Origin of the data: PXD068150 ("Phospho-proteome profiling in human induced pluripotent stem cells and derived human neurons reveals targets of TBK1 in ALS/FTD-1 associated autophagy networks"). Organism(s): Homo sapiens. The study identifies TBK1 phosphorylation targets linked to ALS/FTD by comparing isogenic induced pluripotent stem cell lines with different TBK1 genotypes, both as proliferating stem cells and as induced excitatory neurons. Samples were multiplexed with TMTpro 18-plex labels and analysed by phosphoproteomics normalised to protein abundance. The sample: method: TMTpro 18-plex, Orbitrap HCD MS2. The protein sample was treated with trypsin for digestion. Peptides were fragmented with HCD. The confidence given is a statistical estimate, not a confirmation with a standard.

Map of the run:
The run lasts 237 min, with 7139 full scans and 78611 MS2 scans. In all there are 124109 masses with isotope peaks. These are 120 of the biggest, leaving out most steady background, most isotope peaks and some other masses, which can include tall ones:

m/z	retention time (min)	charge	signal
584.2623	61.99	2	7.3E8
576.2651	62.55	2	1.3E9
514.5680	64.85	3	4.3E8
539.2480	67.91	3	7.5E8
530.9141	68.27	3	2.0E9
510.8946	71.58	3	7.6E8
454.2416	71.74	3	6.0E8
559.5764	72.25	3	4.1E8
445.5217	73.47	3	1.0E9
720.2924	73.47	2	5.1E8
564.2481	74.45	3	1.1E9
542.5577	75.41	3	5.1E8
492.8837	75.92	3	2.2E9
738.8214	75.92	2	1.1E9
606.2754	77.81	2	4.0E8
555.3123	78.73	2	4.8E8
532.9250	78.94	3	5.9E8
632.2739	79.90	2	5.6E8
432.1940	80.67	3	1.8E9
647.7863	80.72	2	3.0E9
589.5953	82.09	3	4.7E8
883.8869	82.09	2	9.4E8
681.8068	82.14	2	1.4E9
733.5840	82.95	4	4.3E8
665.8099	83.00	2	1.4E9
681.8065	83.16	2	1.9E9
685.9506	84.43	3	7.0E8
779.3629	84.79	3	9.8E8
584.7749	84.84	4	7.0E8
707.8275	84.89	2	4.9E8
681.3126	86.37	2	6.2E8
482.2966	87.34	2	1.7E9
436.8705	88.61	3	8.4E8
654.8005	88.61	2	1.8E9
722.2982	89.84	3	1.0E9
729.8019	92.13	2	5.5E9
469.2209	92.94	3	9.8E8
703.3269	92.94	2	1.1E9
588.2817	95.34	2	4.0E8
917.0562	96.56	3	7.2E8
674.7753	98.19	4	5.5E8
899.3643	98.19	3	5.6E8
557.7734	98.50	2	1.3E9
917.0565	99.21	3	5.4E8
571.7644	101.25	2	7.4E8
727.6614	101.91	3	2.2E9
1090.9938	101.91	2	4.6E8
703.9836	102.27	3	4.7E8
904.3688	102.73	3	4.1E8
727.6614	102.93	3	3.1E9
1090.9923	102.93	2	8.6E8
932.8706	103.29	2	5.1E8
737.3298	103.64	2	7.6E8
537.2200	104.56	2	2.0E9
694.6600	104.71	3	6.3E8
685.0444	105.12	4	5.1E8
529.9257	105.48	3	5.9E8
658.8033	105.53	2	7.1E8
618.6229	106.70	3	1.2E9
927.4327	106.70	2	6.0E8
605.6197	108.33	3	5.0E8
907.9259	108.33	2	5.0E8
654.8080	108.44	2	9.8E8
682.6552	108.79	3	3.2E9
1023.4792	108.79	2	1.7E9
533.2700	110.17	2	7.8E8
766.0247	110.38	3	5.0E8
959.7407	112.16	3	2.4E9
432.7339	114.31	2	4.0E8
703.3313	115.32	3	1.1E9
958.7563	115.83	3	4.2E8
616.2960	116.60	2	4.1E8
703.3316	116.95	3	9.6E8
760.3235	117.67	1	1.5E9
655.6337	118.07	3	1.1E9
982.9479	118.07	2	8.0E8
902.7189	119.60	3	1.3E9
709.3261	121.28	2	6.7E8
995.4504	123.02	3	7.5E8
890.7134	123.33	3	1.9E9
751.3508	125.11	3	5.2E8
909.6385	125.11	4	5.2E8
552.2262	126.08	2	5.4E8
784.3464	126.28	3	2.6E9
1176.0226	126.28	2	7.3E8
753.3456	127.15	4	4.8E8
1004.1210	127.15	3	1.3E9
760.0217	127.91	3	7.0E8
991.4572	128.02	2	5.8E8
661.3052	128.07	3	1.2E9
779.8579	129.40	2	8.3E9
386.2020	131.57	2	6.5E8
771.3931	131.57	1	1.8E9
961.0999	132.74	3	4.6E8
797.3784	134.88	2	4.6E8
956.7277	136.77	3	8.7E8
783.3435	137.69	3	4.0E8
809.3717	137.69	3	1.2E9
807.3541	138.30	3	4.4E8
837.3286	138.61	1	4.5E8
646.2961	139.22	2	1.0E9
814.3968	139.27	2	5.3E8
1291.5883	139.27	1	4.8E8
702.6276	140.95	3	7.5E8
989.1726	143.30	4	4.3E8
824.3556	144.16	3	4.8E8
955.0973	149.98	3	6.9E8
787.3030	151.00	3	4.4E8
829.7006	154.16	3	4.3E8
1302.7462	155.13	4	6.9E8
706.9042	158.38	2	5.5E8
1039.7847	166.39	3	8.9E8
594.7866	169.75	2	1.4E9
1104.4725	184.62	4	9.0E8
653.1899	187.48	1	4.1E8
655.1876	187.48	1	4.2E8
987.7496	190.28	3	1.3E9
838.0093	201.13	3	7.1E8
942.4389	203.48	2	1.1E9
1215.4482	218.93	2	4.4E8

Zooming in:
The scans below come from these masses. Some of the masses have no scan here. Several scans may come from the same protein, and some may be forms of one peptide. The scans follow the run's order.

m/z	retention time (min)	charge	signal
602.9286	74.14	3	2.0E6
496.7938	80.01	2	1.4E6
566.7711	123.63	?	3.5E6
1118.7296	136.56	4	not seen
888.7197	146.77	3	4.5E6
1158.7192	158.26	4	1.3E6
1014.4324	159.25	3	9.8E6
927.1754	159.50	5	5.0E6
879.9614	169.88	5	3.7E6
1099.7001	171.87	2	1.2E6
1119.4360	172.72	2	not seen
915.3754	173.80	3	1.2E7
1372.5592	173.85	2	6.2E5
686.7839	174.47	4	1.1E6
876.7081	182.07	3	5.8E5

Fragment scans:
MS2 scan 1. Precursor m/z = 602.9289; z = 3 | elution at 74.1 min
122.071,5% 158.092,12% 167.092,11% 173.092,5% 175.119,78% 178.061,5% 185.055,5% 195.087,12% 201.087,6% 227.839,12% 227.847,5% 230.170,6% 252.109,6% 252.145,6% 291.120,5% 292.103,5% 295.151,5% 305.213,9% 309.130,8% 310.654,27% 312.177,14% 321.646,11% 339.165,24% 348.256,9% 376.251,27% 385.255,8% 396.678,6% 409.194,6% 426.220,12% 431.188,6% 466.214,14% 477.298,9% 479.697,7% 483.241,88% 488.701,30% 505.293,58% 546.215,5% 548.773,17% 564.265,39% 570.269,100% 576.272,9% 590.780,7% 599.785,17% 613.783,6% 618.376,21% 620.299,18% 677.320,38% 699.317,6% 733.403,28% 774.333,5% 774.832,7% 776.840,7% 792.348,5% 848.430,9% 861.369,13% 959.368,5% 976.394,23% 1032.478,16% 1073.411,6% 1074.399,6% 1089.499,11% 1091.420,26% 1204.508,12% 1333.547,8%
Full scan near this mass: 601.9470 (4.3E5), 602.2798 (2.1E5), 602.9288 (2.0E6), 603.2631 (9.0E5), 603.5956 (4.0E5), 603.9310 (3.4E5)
Peak annotations:
mz,ion
175.119,y1
312.177,y2
426.220,y3
483.241,y4
620.299,y5
310.654,y5^2
677.320,y6
339.165,y6^2
792.348,y7
396.678,y7^2
376.251,b1
505.293,b2
618.376,b3
733.403,b4
848.430,b5
158.092,y1-NH3
295.151,y2-NH3
409.194,y3-NH3
466.214,y4-NH3
774.333,y7-H2O
861.369,y8-H3PO4
431.188,y8-H3PO4^2
976.394,y9-H3PO4
488.701,y9-H3PO4^2
1091.420,y10-H3PO4
546.215,y10-H3PO4^2
1204.508,y11-H3PO4
1333.547,y12-H3PO4
1032.478,b7-H3PO4
1089.499,b8-H3PO4
613.783,b9-H3PO4^2
699.317,b11-H3PO4^2
348.256,a1
477.298,a2
570.269,parent-H3PO4^3
167.092,int(GH-CO)
195.087,int(GH)
252.109,int(NH)
309.130,int(HGN)
305.213,tag ion
Best match: (+304.21)-AELDDS(+79.97)DGHGNHR
Estimated probability: 99%
Other candidates: none

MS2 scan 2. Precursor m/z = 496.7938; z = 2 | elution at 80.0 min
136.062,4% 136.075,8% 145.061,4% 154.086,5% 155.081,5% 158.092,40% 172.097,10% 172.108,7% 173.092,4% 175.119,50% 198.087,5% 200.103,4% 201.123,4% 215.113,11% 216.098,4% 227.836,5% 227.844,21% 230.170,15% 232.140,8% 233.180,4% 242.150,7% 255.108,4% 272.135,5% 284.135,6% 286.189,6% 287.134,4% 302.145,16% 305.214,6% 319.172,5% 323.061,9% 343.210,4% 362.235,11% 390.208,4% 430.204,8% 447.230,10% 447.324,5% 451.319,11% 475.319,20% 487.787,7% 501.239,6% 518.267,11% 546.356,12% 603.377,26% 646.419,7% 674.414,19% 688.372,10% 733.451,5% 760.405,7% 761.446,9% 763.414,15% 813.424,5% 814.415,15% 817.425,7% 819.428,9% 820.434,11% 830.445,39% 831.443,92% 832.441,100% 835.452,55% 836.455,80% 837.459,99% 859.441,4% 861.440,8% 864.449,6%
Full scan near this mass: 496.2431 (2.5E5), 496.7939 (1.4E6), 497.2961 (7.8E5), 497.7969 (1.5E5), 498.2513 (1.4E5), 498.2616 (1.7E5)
Peak annotations:
mz,ion
175.119,y1
232.140,y2
319.172,y3
390.208,y4
447.230,y5
518.267,y6
362.235,b1
475.319,b2
546.356,b3
603.377,b4
674.414,b5
761.446,b6
158.092,y1-NH3
215.113,y2-NH3
302.145,y3-NH3
430.204,y5-NH3
501.239,y6-NH3
447.324,a2
646.419,a5
733.451,a6
487.787,parent-H2O^2
198.087,int(GAS-H2O)
200.103,int(AGA)
216.098,int(GAS)
242.150,int(LAG)
287.134,int(AGAS)
305.214,tag ion
Best match: (+304.21)-GLAGASGR
Estimated probability: 99%
Other candidates: none

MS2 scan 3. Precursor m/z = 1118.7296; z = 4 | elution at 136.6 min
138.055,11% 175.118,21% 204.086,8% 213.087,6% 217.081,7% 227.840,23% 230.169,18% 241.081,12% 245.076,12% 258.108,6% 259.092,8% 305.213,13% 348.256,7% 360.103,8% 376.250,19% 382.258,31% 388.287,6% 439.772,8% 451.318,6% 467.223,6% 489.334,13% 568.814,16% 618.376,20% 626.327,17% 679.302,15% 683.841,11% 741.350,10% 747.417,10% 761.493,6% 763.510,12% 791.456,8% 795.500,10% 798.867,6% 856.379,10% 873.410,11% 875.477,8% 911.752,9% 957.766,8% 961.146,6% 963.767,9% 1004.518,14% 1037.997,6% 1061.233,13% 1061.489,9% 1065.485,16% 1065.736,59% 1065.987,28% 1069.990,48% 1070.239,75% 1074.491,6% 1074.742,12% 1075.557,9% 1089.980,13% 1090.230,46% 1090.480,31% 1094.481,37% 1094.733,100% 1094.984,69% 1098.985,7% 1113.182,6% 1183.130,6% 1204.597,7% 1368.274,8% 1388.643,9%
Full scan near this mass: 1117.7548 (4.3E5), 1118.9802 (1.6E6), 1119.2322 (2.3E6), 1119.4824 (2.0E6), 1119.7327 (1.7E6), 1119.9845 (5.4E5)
Peak annotations:
mz,ion
175.118,y1
763.510,y4
382.258,y4^2
439.772,y5^2
568.814,y7^2
626.327,y8^2
683.841,y9^2
741.350,y10^2
798.867,y11^2
856.379,y12^2
873.410,y17^3
911.752,y18^3
376.250,b1
489.334,b2
618.376,b3
348.256,a1
360.103,int(DDE)
305.213,tag ion
Best match: (+304.21)-ALEQQEAES(+79.97)DS(+79.97)SDTEEK(+304.21)DDDDDDEEDVGK(+304.21)R
Estimated probability: 20%
Other candidates: (+304.21)-ALEQQEAES(+79.97)DSS(+79.97)DTEEK(+304.21)DDDDDDEEDVGK(+304.21)R [20%]; (+304.21)-ALEQQEAESDS(+79.97)S(+79.97)DTEEK(+304.21)DDDDDDEEDVGK(+304.21)R [20%]; (+304.21)-ALEQQEAESDSS(+79.97)DT(+79.97)EEK(+304.21)DDDDDDEEDVGK(+304.21)R [10%]
Localization is not certain.

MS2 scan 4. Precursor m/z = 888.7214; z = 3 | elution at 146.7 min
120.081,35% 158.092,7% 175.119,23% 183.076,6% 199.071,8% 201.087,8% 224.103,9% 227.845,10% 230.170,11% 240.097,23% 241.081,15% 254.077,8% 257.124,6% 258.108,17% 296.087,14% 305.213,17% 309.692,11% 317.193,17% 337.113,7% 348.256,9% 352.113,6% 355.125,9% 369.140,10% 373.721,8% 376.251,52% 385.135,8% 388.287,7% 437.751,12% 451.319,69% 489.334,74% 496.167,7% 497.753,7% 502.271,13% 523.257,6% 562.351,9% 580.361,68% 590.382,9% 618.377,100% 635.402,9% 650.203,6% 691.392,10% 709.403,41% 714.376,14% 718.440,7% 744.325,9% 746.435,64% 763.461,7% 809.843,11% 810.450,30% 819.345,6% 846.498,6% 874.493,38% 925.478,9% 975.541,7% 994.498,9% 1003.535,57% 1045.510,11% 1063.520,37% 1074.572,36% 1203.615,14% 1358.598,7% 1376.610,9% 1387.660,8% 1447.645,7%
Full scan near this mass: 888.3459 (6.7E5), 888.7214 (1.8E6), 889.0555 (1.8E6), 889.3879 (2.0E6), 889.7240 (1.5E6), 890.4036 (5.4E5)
Peak annotations:
mz,ion
451.319,y1
580.361,y2
709.403,y3
810.450,y4
925.478,y5
376.251,b1
489.334,b2
618.377,b3
746.435,b4
874.493,b5
1003.535,b6
1074.572,b7
1203.615,b8
562.351,y2-H2O
691.392,y3-H2O
994.498,y6-H3PO4
497.753,y6-H3PO4^2
1387.660,b10-H2O
348.256,a1
590.382,a3
718.440,a4
846.498,a5
975.541,a6
183.076,int(EA-H2O)
201.087,int(EA)
240.097,int(EQ-H2O)
257.124,int(QQ)
258.108,int(EQ)
305.213,tag ion
Best match: (+304.21)-ALEQQEAESDS(+79.97)S(+79.97)DTEEK(+304.21)
Estimated probability: 55%
Other candidates: (+304.21)-ALEQQEAES(+79.97)DSS(+79.97)DTEEK(+304.21) [35%]; (+304.21)-ALEQQEAES(+79.97)DS(+79.97)SDTEEK(+304.21) [5%]
Localization is not certain.

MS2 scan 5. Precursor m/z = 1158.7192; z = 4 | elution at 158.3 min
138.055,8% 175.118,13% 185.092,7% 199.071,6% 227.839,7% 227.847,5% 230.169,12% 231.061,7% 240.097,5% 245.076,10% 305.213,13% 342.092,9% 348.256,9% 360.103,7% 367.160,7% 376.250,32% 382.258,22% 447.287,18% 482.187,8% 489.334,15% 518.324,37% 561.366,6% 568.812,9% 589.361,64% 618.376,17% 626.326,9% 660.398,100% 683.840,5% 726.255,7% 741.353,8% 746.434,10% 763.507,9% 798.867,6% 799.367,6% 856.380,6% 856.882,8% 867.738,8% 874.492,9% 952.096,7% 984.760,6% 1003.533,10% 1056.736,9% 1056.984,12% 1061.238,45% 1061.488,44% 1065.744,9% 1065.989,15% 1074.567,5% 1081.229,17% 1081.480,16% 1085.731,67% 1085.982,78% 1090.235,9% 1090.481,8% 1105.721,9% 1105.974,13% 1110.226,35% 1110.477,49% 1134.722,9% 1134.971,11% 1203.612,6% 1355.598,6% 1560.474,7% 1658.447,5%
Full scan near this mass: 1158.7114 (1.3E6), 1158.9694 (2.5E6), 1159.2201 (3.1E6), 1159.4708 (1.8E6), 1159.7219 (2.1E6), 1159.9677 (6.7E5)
Peak annotations:
mz,ion
175.118,y1
763.507,y4
382.258,y4^2
568.812,y7^2
626.326,y8^2
683.840,y9^2
741.353,y10^2
798.867,y11^2
856.380,y12^2
376.250,b1
489.334,b2
618.376,b3
746.434,b4
874.492,b5
1003.533,b6
1074.567,b7
1203.612,b8
348.256,a1
305.213,tag ion
799.367,y11^2 M+1
856.882,y12^2 M+1
Best match: (+304.21)-ALEQQEAES(+79.97)DS(+79.97)S(+79.97)DT(+79.97)EEK(+304.21)DDDDDDEEDVGK(+304.21)R
Estimated probability: 90%
Other candidates: none

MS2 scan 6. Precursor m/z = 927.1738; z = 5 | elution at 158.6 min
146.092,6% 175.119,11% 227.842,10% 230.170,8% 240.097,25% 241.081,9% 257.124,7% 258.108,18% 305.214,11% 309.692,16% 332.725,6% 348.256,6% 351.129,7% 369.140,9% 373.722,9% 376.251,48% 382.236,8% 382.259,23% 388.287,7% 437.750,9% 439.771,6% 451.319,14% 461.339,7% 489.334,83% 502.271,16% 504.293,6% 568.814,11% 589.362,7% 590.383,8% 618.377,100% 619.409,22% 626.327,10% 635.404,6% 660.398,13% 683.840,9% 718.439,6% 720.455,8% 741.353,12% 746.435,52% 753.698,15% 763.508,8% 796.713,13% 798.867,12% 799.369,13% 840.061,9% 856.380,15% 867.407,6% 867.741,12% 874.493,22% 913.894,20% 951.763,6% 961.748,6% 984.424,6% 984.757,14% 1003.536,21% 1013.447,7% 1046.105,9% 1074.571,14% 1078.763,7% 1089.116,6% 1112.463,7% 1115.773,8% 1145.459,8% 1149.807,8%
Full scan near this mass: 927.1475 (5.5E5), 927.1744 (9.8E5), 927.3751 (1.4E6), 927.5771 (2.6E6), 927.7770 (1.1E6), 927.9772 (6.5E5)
The same neutral mass as scan 5, at another charge and at about the same time. Shared peaks include scan 5's y4, y4^2, y7^2, y8^2, y9^2, y10^2, y11^2 and y12^2.
Peak annotations:
mz,ion
175.119,y1
332.725,y3^2
763.508,y4
382.259,y4^2
439.771,y5^2
504.293,y6^2
568.814,y7^2
626.327,y8^2
683.840,y9^2
741.353,y10^2
798.867,y11^2
856.380,y12^2
913.894,y13^2
753.698,y14^3
796.713,y15^3
376.251,b1
489.334,b2
618.377,b3
746.435,b4
874.493,b5
1003.536,b6
1074.571,b7
348.256,a1
461.339,a2
590.383,a3
718.439,a4
240.097,int(EQ-H2O)
257.124,int(QQ)
258.108,int(EQ)
305.214,tag ion
799.369,y11^2 M+1
Best match: (+304.21)-ALEQQEAES(+79.97)DS(+79.97)S(+79.97)DT(+79.97)EEK(+304.21)DDDDDDEEDVGK(+304.21)R
Estimated probability: 90%
Other candidates: none

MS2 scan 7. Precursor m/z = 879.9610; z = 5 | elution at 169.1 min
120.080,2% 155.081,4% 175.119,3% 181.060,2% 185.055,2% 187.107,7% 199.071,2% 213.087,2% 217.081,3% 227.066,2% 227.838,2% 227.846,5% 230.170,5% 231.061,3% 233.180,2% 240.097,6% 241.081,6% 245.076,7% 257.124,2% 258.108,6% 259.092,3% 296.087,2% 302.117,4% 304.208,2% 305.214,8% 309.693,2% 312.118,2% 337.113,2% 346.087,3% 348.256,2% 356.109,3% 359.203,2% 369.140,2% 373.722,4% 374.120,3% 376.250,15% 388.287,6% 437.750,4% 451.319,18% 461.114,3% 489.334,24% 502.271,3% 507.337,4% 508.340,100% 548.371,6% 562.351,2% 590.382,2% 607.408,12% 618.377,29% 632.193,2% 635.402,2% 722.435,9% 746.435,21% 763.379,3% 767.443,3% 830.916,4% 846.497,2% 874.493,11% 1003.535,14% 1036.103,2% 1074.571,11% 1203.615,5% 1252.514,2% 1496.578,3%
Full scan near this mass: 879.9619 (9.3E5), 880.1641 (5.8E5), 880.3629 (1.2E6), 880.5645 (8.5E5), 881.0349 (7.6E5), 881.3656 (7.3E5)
Peak annotations:
mz,ion
451.319,y1
508.340,y2
607.408,y3
304.208,y3^2
722.435,y4
376.250,b1
489.334,b2
618.377,b3
746.435,b4
874.493,b5
1003.535,b6
1074.571,b7
1203.615,b8
348.256,a1
590.382,a3
846.497,a5
199.071,int(DT-H2O)
217.081,int(DT)
227.066,int(DE-H2O)
231.061,int(DD)
240.097,int(EQ-H2O)
241.081,int(EE-H2O)
245.076,int(DE)
257.124,int(QQ)
258.108,int(EQ)
259.092,int(EE)
346.087,int(DDD)
356.109,int(DEE-H2O)
374.120,int(DEE)
461.114,int(DDDD)
562.351,int(EK(+304.21))
305.214,tag ion
Best match: (+304.21)-ALEQQEAES(+79.97)DS(+79.97)S(+79.97)DTEEK(+304.21)DDDDDDEEDVGK(+304.21)
Estimated probability: 30%
Other candidates: (+304.21)-ALEQQEAES(+79.97)DS(+79.97)SDT(+79.97)EEK(+304.21)DDDDDDEEDVGK(+304.21) [20%]; (+304.21)-ALEQQEAESDS(+79.97)S(+79.97)DT(+79.97)EEK(+304.21)DDDDDDEEDVGK(+304.21) [20%]; (+304.21)-ALEQQEAES(+79.97)DSS(+79.97)DT(+79.97)EEK(+304.21)DDDDDDEEDVGK(+304.21) [15%]
Localization is not certain.

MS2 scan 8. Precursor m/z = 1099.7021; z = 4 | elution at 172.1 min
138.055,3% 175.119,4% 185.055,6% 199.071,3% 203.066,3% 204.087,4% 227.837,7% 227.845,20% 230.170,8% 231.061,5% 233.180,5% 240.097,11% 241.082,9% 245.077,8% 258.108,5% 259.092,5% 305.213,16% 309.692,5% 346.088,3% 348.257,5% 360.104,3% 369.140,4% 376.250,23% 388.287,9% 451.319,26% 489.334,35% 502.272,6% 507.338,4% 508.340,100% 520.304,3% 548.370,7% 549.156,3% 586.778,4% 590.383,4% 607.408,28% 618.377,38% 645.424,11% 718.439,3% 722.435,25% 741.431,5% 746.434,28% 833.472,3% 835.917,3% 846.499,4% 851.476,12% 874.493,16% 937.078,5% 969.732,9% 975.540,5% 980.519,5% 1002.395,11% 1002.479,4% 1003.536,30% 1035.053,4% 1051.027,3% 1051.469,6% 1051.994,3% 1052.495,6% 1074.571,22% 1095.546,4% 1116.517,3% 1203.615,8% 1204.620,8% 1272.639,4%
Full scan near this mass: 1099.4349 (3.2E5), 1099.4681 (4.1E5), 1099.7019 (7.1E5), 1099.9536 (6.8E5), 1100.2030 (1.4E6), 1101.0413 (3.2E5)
Peak annotations:
mz,ion
451.319,y1
508.340,y2
607.408,y3
722.435,y4
851.476,y5
980.519,y6
1095.546,y7
1051.994,y13^2
1116.517,y14^2
376.250,b1
489.334,b2
618.377,b3
746.434,b4
874.493,b5
1003.536,b6
1074.571,b7
1203.615,b8
833.472,y5-H2O
1272.639,b9-H3PO4
348.257,a1
590.383,a3
718.439,a4
846.499,a5
975.540,a6
203.066,int(DD-CO)
231.061,int(DD)
240.097,int(EQ-H2O)
241.082,int(EE-H2O)
245.077,int(DE)
258.108,int(EQ)
259.092,int(EE)
346.088,int(DDD)
360.104,int(DDE)
305.213,tag ion
1052.495,y13^2 M+1
1204.620,b8 M+1
Best match: (+304.21)-ALEQQEAES(+79.97)DS(+79.97)S(+79.97)DTEEK(+304.21)DDDDDDEEDVGK(+304.21)
Estimated probability: 40%
Other candidates: (+304.21)-ALEQQEAES(+79.97)DS(+79.97)SDT(+79.97)EEK(+304.21)DDDDDDEEDVGK(+304.21) [25%]; (+304.21)-ALEQQEAES(+79.97)DSS(+79.97)DT(+79.97)EEK(+304.21)DDDDDDEEDVGK(+304.21) [20%]; (+304.21)-ALEQQEAESDS(+79.97)S(+79.97)DT(+79.97)EEK(+304.21)DDDDDDEEDVGK(+304.21) [15%]
Localization is not certain.

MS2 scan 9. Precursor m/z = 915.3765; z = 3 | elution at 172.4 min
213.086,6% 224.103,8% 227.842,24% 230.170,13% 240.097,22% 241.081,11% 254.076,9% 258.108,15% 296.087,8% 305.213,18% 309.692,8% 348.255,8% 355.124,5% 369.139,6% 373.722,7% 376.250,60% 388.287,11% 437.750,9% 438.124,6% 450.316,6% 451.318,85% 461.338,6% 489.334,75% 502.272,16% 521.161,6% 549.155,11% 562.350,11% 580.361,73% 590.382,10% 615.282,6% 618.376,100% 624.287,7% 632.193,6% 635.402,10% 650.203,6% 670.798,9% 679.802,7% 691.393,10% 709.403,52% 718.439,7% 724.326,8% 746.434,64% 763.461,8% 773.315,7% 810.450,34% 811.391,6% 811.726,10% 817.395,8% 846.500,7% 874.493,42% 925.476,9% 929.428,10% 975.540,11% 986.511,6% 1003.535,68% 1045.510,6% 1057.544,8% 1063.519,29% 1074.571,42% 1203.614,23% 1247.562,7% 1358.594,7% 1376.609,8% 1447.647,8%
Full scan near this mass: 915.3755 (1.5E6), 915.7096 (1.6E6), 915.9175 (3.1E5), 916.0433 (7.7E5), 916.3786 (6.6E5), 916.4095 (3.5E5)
Relative to scan 6, the neutral mass is about 1887.72 Da lighter. Shared peaks include scan 6's b1, b2, b3, b4, b5, b6 and b7.
Peak annotations:
mz,ion
451.318,y1
580.361,y2
709.403,y3
810.450,y4
925.476,y5
376.250,b1
489.334,b2
618.376,b3
746.434,b4
874.493,b5
1003.535,b6
1074.571,b7
1203.614,b8
562.350,y2-H2O
691.393,y3-H2O
986.511,b6-NH3
1057.544,b7-NH3
348.255,a1
461.338,a2
590.382,a3
718.439,a4
846.500,a5
975.540,a6
240.097,int(EQ-H2O)
258.108,int(EQ)
305.213,tag ion
Best match: (+304.21)-ALEQQEAES(+79.97)DS(+79.97)S(+79.97)DTEEK(+304.21)
Estimated probability: 95%
Other candidates: none

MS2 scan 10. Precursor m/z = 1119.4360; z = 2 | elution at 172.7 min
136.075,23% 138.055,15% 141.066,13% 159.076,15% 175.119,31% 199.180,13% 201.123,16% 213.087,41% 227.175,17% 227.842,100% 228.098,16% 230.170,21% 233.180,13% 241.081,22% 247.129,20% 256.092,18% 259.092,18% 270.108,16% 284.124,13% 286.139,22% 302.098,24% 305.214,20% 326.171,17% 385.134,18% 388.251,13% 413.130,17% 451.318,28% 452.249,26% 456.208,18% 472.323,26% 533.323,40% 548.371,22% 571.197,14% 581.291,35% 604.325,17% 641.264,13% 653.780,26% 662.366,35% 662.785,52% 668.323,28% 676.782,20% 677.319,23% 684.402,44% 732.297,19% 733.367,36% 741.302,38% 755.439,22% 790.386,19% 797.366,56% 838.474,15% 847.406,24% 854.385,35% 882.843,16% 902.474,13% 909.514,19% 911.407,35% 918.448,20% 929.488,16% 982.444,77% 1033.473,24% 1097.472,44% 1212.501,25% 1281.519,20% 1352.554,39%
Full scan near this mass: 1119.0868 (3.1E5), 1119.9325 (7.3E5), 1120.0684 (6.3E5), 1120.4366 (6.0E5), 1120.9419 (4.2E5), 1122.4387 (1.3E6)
Peak annotations:
mz,ion
247.129,y2
452.249,b1
581.291,b2
668.323,b3
797.366,b4
854.385,b5
911.407,b6
982.444,b7
326.171,y3-H2O
604.325,b3-CH4SO
733.367,b4-CH4SO
790.386,b5-CH4SO
847.406,b6-CH4SO
918.448,b7-CH4SO
305.214,tag ion
Best match: (+304.21)-M(+15.99)ESEGGAEDS(+79.97)AEEGDPLD
Estimated probability: 75%
Other candidates: none

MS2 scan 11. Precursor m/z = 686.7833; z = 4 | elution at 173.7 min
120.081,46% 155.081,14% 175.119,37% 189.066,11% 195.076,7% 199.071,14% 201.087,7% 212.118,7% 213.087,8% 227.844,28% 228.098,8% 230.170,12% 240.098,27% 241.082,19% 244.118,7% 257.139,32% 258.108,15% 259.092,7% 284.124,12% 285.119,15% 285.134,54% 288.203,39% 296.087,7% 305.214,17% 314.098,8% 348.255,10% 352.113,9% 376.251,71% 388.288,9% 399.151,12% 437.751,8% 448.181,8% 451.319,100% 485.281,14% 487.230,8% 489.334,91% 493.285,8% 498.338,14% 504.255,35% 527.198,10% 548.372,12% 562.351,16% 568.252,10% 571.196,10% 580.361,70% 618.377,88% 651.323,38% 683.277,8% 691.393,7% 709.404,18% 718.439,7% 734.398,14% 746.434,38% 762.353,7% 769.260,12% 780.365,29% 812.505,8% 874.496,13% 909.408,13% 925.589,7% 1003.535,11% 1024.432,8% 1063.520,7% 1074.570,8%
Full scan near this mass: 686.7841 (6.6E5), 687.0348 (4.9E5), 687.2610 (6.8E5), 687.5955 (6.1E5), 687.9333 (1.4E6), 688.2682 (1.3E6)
Same neutral mass as scan 9, in a different charge state. Recurring here: scan 9's b3, b4, b5, b6, b7, y1, y2 and y3.
Peak annotations:
mz,ion
451.319,y1
580.361,y2
709.404,y3
376.251,b1
489.334,b2
618.377,b3
746.434,b4
874.496,b5
1003.535,b6
1074.570,b7
562.351,y2-H2O
691.393,y3-H2O
348.255,a1
718.439,a4
201.087,int(EA)
240.098,int(EQ-H2O)
241.082,int(EE-H2O)
258.108,int(EQ)
259.092,int(EE)
305.214,tag ion
Best match: (+304.21)-ALEQQEAES(+79.97)DS(+79.97)S(+79.97)DTEEK(+304.21)
Estimated probability: 60%
Other candidates: (+304.21)-ALEQQEAES(+79.97)DSS(+79.97)DT(+79.97)EEK(+304.21) [15%]; (+304.21)-ALEQQEAESDS(+79.97)S(+79.97)DT(+79.97)EEK(+304.21) [10%]; (+304.21)-ALEQQEAES(+79.97)DS(+79.97)SDT(+79.97)EEK(+304.21) [10%]
Localization is not certain.

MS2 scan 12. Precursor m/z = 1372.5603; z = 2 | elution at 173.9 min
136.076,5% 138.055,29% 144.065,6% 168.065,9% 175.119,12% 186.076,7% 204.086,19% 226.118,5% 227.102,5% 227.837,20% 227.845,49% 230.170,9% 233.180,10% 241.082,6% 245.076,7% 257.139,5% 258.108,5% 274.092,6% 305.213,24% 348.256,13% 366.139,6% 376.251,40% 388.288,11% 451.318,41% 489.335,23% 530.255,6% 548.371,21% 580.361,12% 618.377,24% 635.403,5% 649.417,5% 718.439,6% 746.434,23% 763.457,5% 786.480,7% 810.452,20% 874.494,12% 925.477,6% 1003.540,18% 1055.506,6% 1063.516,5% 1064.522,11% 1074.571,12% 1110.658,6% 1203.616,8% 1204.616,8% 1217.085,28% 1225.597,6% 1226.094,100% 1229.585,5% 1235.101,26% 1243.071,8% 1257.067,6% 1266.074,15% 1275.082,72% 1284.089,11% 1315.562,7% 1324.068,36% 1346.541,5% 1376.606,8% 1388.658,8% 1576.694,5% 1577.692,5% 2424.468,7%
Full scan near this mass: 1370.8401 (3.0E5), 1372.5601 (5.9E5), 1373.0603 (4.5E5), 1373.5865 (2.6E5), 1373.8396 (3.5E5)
The same neutral mass as scan 9, at another charge. The peaks in common include that scan's b5, b6, b7, b8, y1, y2, y4 and y5.
Peak annotations:
mz,ion
451.318,y1
580.361,y2
810.452,y4
925.477,y5
376.251,b1
489.335,b2
618.377,b3
746.434,b4
874.494,b5
1003.540,b6
1074.571,b7
1203.616,b8
348.256,a1
718.439,a4
305.213,tag ion
1204.616,b8 M+1
Best match: (+304.21)-ALEQQEAES(+79.97)DS(+79.97)S(+79.97)DTEEK(+304.21)
Estimated probability: 95%
Other candidates: none

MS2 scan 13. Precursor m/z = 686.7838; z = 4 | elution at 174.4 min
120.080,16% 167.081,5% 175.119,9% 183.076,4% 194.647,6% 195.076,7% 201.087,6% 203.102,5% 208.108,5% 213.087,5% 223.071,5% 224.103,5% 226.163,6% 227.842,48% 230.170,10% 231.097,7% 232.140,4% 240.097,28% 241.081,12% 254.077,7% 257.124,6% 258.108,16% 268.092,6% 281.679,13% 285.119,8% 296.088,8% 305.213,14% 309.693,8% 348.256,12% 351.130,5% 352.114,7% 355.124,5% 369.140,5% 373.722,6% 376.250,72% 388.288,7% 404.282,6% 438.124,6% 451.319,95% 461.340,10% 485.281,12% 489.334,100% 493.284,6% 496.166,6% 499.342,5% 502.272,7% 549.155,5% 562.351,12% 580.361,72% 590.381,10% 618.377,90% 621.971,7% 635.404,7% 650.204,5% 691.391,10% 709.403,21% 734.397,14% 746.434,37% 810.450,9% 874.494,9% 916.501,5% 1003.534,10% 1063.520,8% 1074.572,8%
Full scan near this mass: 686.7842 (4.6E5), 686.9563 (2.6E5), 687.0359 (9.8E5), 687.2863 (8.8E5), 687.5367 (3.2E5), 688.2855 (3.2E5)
Same neutral mass as scan 12, at another charge. The peaks in common include that scan's b3, b4, b5, b6, b7, y1, y2 and y4.
Peak annotations:
mz,ion
451.319,y1
226.163,y1^2
580.361,y2
709.403,y3
810.450,y4
376.250,b1
489.334,b2
618.377,b3
746.434,b4
874.494,b5
1003.534,b6
1074.572,b7
562.351,y2-H2O
281.679,y2-H2O^2
691.391,y3-H2O
348.256,a1
461.340,a2
590.381,a3
183.076,int(EA-H2O)
201.087,int(EA)
203.102,int(TE-CO)
213.087,int(TE-H2O)
231.097,int(TE)
240.097,int(EQ-H2O)
257.124,int(QQ)
258.108,int(EQ)
305.213,tag ion
Best match: (+304.21)-ALEQQEAES(+79.97)DS(+79.97)S(+79.97)DTEEK(+304.21)
Estimated probability: 90%
Other candidates: none

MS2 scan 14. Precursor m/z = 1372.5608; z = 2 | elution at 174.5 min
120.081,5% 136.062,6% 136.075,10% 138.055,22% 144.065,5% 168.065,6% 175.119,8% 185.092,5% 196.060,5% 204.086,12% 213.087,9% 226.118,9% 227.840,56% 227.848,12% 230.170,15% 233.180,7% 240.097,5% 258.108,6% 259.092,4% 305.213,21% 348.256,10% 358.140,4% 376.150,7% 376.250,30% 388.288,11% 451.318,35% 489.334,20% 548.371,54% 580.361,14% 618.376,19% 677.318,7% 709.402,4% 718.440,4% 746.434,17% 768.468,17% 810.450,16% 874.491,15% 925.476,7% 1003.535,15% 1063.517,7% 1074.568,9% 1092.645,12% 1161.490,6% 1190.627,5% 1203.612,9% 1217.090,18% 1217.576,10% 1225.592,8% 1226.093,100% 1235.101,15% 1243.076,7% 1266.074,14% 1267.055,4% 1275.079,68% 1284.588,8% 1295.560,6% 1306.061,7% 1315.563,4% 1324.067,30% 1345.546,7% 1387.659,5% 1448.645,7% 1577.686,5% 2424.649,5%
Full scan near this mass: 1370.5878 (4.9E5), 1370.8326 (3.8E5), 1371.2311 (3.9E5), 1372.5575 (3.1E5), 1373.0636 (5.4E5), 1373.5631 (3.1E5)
Same neutral mass as scan 9, in a different charge state, but 2 min later. Shared peaks include scan 9's b6, b7, b8, y1, y2, y3, y4 and y5.
Peak annotations:
mz,ion
451.318,y1
580.361,y2
709.402,y3
810.450,y4
925.476,y5
376.250,b1
489.334,b2
618.376,b3
746.434,b4
874.491,b5
1003.535,b6
1074.568,b7
1203.612,b8
1161.490,y7-H3PO4
1387.659,b10-H3PO4
348.256,a1
718.440,a4
305.213,tag ion
Best match: (+304.21)-ALEQQEAES(+79.97)DS(+79.97)S(+79.97)DTEEK(+304.21)
Estimated probability: 98%
Other candidates: none

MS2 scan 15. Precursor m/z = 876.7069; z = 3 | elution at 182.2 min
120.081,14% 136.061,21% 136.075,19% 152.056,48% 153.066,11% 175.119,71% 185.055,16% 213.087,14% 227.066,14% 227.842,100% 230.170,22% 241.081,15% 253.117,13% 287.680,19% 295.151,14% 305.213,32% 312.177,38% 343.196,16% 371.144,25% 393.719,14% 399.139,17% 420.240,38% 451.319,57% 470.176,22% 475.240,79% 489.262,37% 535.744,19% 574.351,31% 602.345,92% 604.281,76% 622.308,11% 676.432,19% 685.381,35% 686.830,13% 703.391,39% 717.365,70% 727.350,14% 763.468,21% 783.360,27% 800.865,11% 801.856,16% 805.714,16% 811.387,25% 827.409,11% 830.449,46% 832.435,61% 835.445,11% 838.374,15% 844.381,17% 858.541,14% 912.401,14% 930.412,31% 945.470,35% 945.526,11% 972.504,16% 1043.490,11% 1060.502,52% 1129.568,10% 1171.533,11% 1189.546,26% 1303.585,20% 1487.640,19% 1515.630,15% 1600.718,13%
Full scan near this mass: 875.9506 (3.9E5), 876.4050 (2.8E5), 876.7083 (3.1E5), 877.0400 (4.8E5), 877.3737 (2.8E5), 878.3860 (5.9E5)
Peak annotations:
mz,ion
175.119,y1
312.177,y2
475.240,y3
604.281,y4
717.365,y5
830.449,y6
945.470,y7
1060.502,y8
1189.546,y9
1303.585,y10
420.240,b1
930.412,b5
1043.490,b6
295.151,y2-NH3
1171.533,y9-H2O
1487.640,y12-H3PO4
1600.718,y13-H3PO4
800.865,y13-H3PO4^2
489.262,b2-H2O
602.345,b3-H2O
703.391,b4-H3PO4
783.360,b4-H2O
832.435,b5-H3PO4
912.401,b5-H2O
945.526,b6-H3PO4
136.075,imm. Y
305.213,tag ion
Best match: (+304.21)-N(+0.98)SIT(+79.97)EIS(+79.97)DNEDDLLEYHR
Estimated probability: 90%
Other candidates: none

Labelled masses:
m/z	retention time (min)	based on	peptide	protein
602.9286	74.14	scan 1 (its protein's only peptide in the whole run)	(+304.21)-AELDDS(+79.97)DGHGNHR	SLC12A4 (rests on one peptide)
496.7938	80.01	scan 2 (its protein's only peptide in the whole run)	(+304.21)-GLAGASGR	PHLDB1 (rests on one peptide)
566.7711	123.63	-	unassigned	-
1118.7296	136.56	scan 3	(+304.21)-ALEQQEAES(+79.97)DS(+79.97)SDTEEK(+304.21)DDDDDDEEDVGK(+304.21)R (only a guess)	MAK16, if the peptide is right
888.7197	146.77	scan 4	(+304.21)-ALEQQEAESDS(+79.97)S(+79.97)DTEEK(+304.21) (site uncertain)	MAK16
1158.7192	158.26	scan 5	(+304.21)-ALEQQEAES(+79.97)DS(+79.97)S(+79.97)DT(+79.97)EEK(+304.21)DDDDDDEEDVGK(+304.21)R	MAK16
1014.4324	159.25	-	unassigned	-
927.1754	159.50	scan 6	(+304.21)-ALEQQEAES(+79.97)DS(+79.97)S(+79.97)DT(+79.97)EEK(+304.21)DDDDDDEEDVGK(+304.21)R	MAK16
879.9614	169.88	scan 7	(+304.21)-ALEQQEAES(+79.97)DS(+79.97)S(+79.97)DTEEK(+304.21)DDDDDDEEDVGK(+304.21) (site uncertain)	MAK16
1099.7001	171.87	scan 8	(+304.21)-ALEQQEAES(+79.97)DS(+79.97)S(+79.97)DTEEK(+304.21)DDDDDDEEDVGK(+304.21) (site uncertain)	MAK16
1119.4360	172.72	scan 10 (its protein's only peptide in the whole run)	(+304.21)-M(+15.99)ESEGGAEDS(+79.97)AEEGDPLD (uncertain)	HNRNPCL1 (or a close relative), if the peptide is right (rests on one peptide)
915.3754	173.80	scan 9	(+304.21)-ALEQQEAES(+79.97)DS(+79.97)S(+79.97)DTEEK(+304.21)	MAK16
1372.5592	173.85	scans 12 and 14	(+304.21)-ALEQQEAES(+79.97)DS(+79.97)S(+79.97)DTEEK(+304.21)	MAK16
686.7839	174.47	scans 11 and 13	(+304.21)-ALEQQEAES(+79.97)DS(+79.97)S(+79.97)DTEEK(+304.21)	MAK16
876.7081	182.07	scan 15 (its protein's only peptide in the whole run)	(+304.21)-N(+0.98)SIT(+79.97)EIS(+79.97)DNEDDLLEYHR	PHLDB1 (rests on one peptide)

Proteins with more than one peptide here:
- Scans 2 and 15: 2 peptides of Pleckstrin homology-like domain family B member 1 (PHLDB1, Q86UU1). These scans cover residues 577-594 and 656-663 of its 1377 residues.
- Scans 4, 5, 6, 7, 8, 9, 11, 12, 13 and 14: 3 peptides of Protein MAK16 homolog (MAK16, Q9BXY0). These scans cover residues 189-218 of its 300 residues. Scan 3 may belong here too.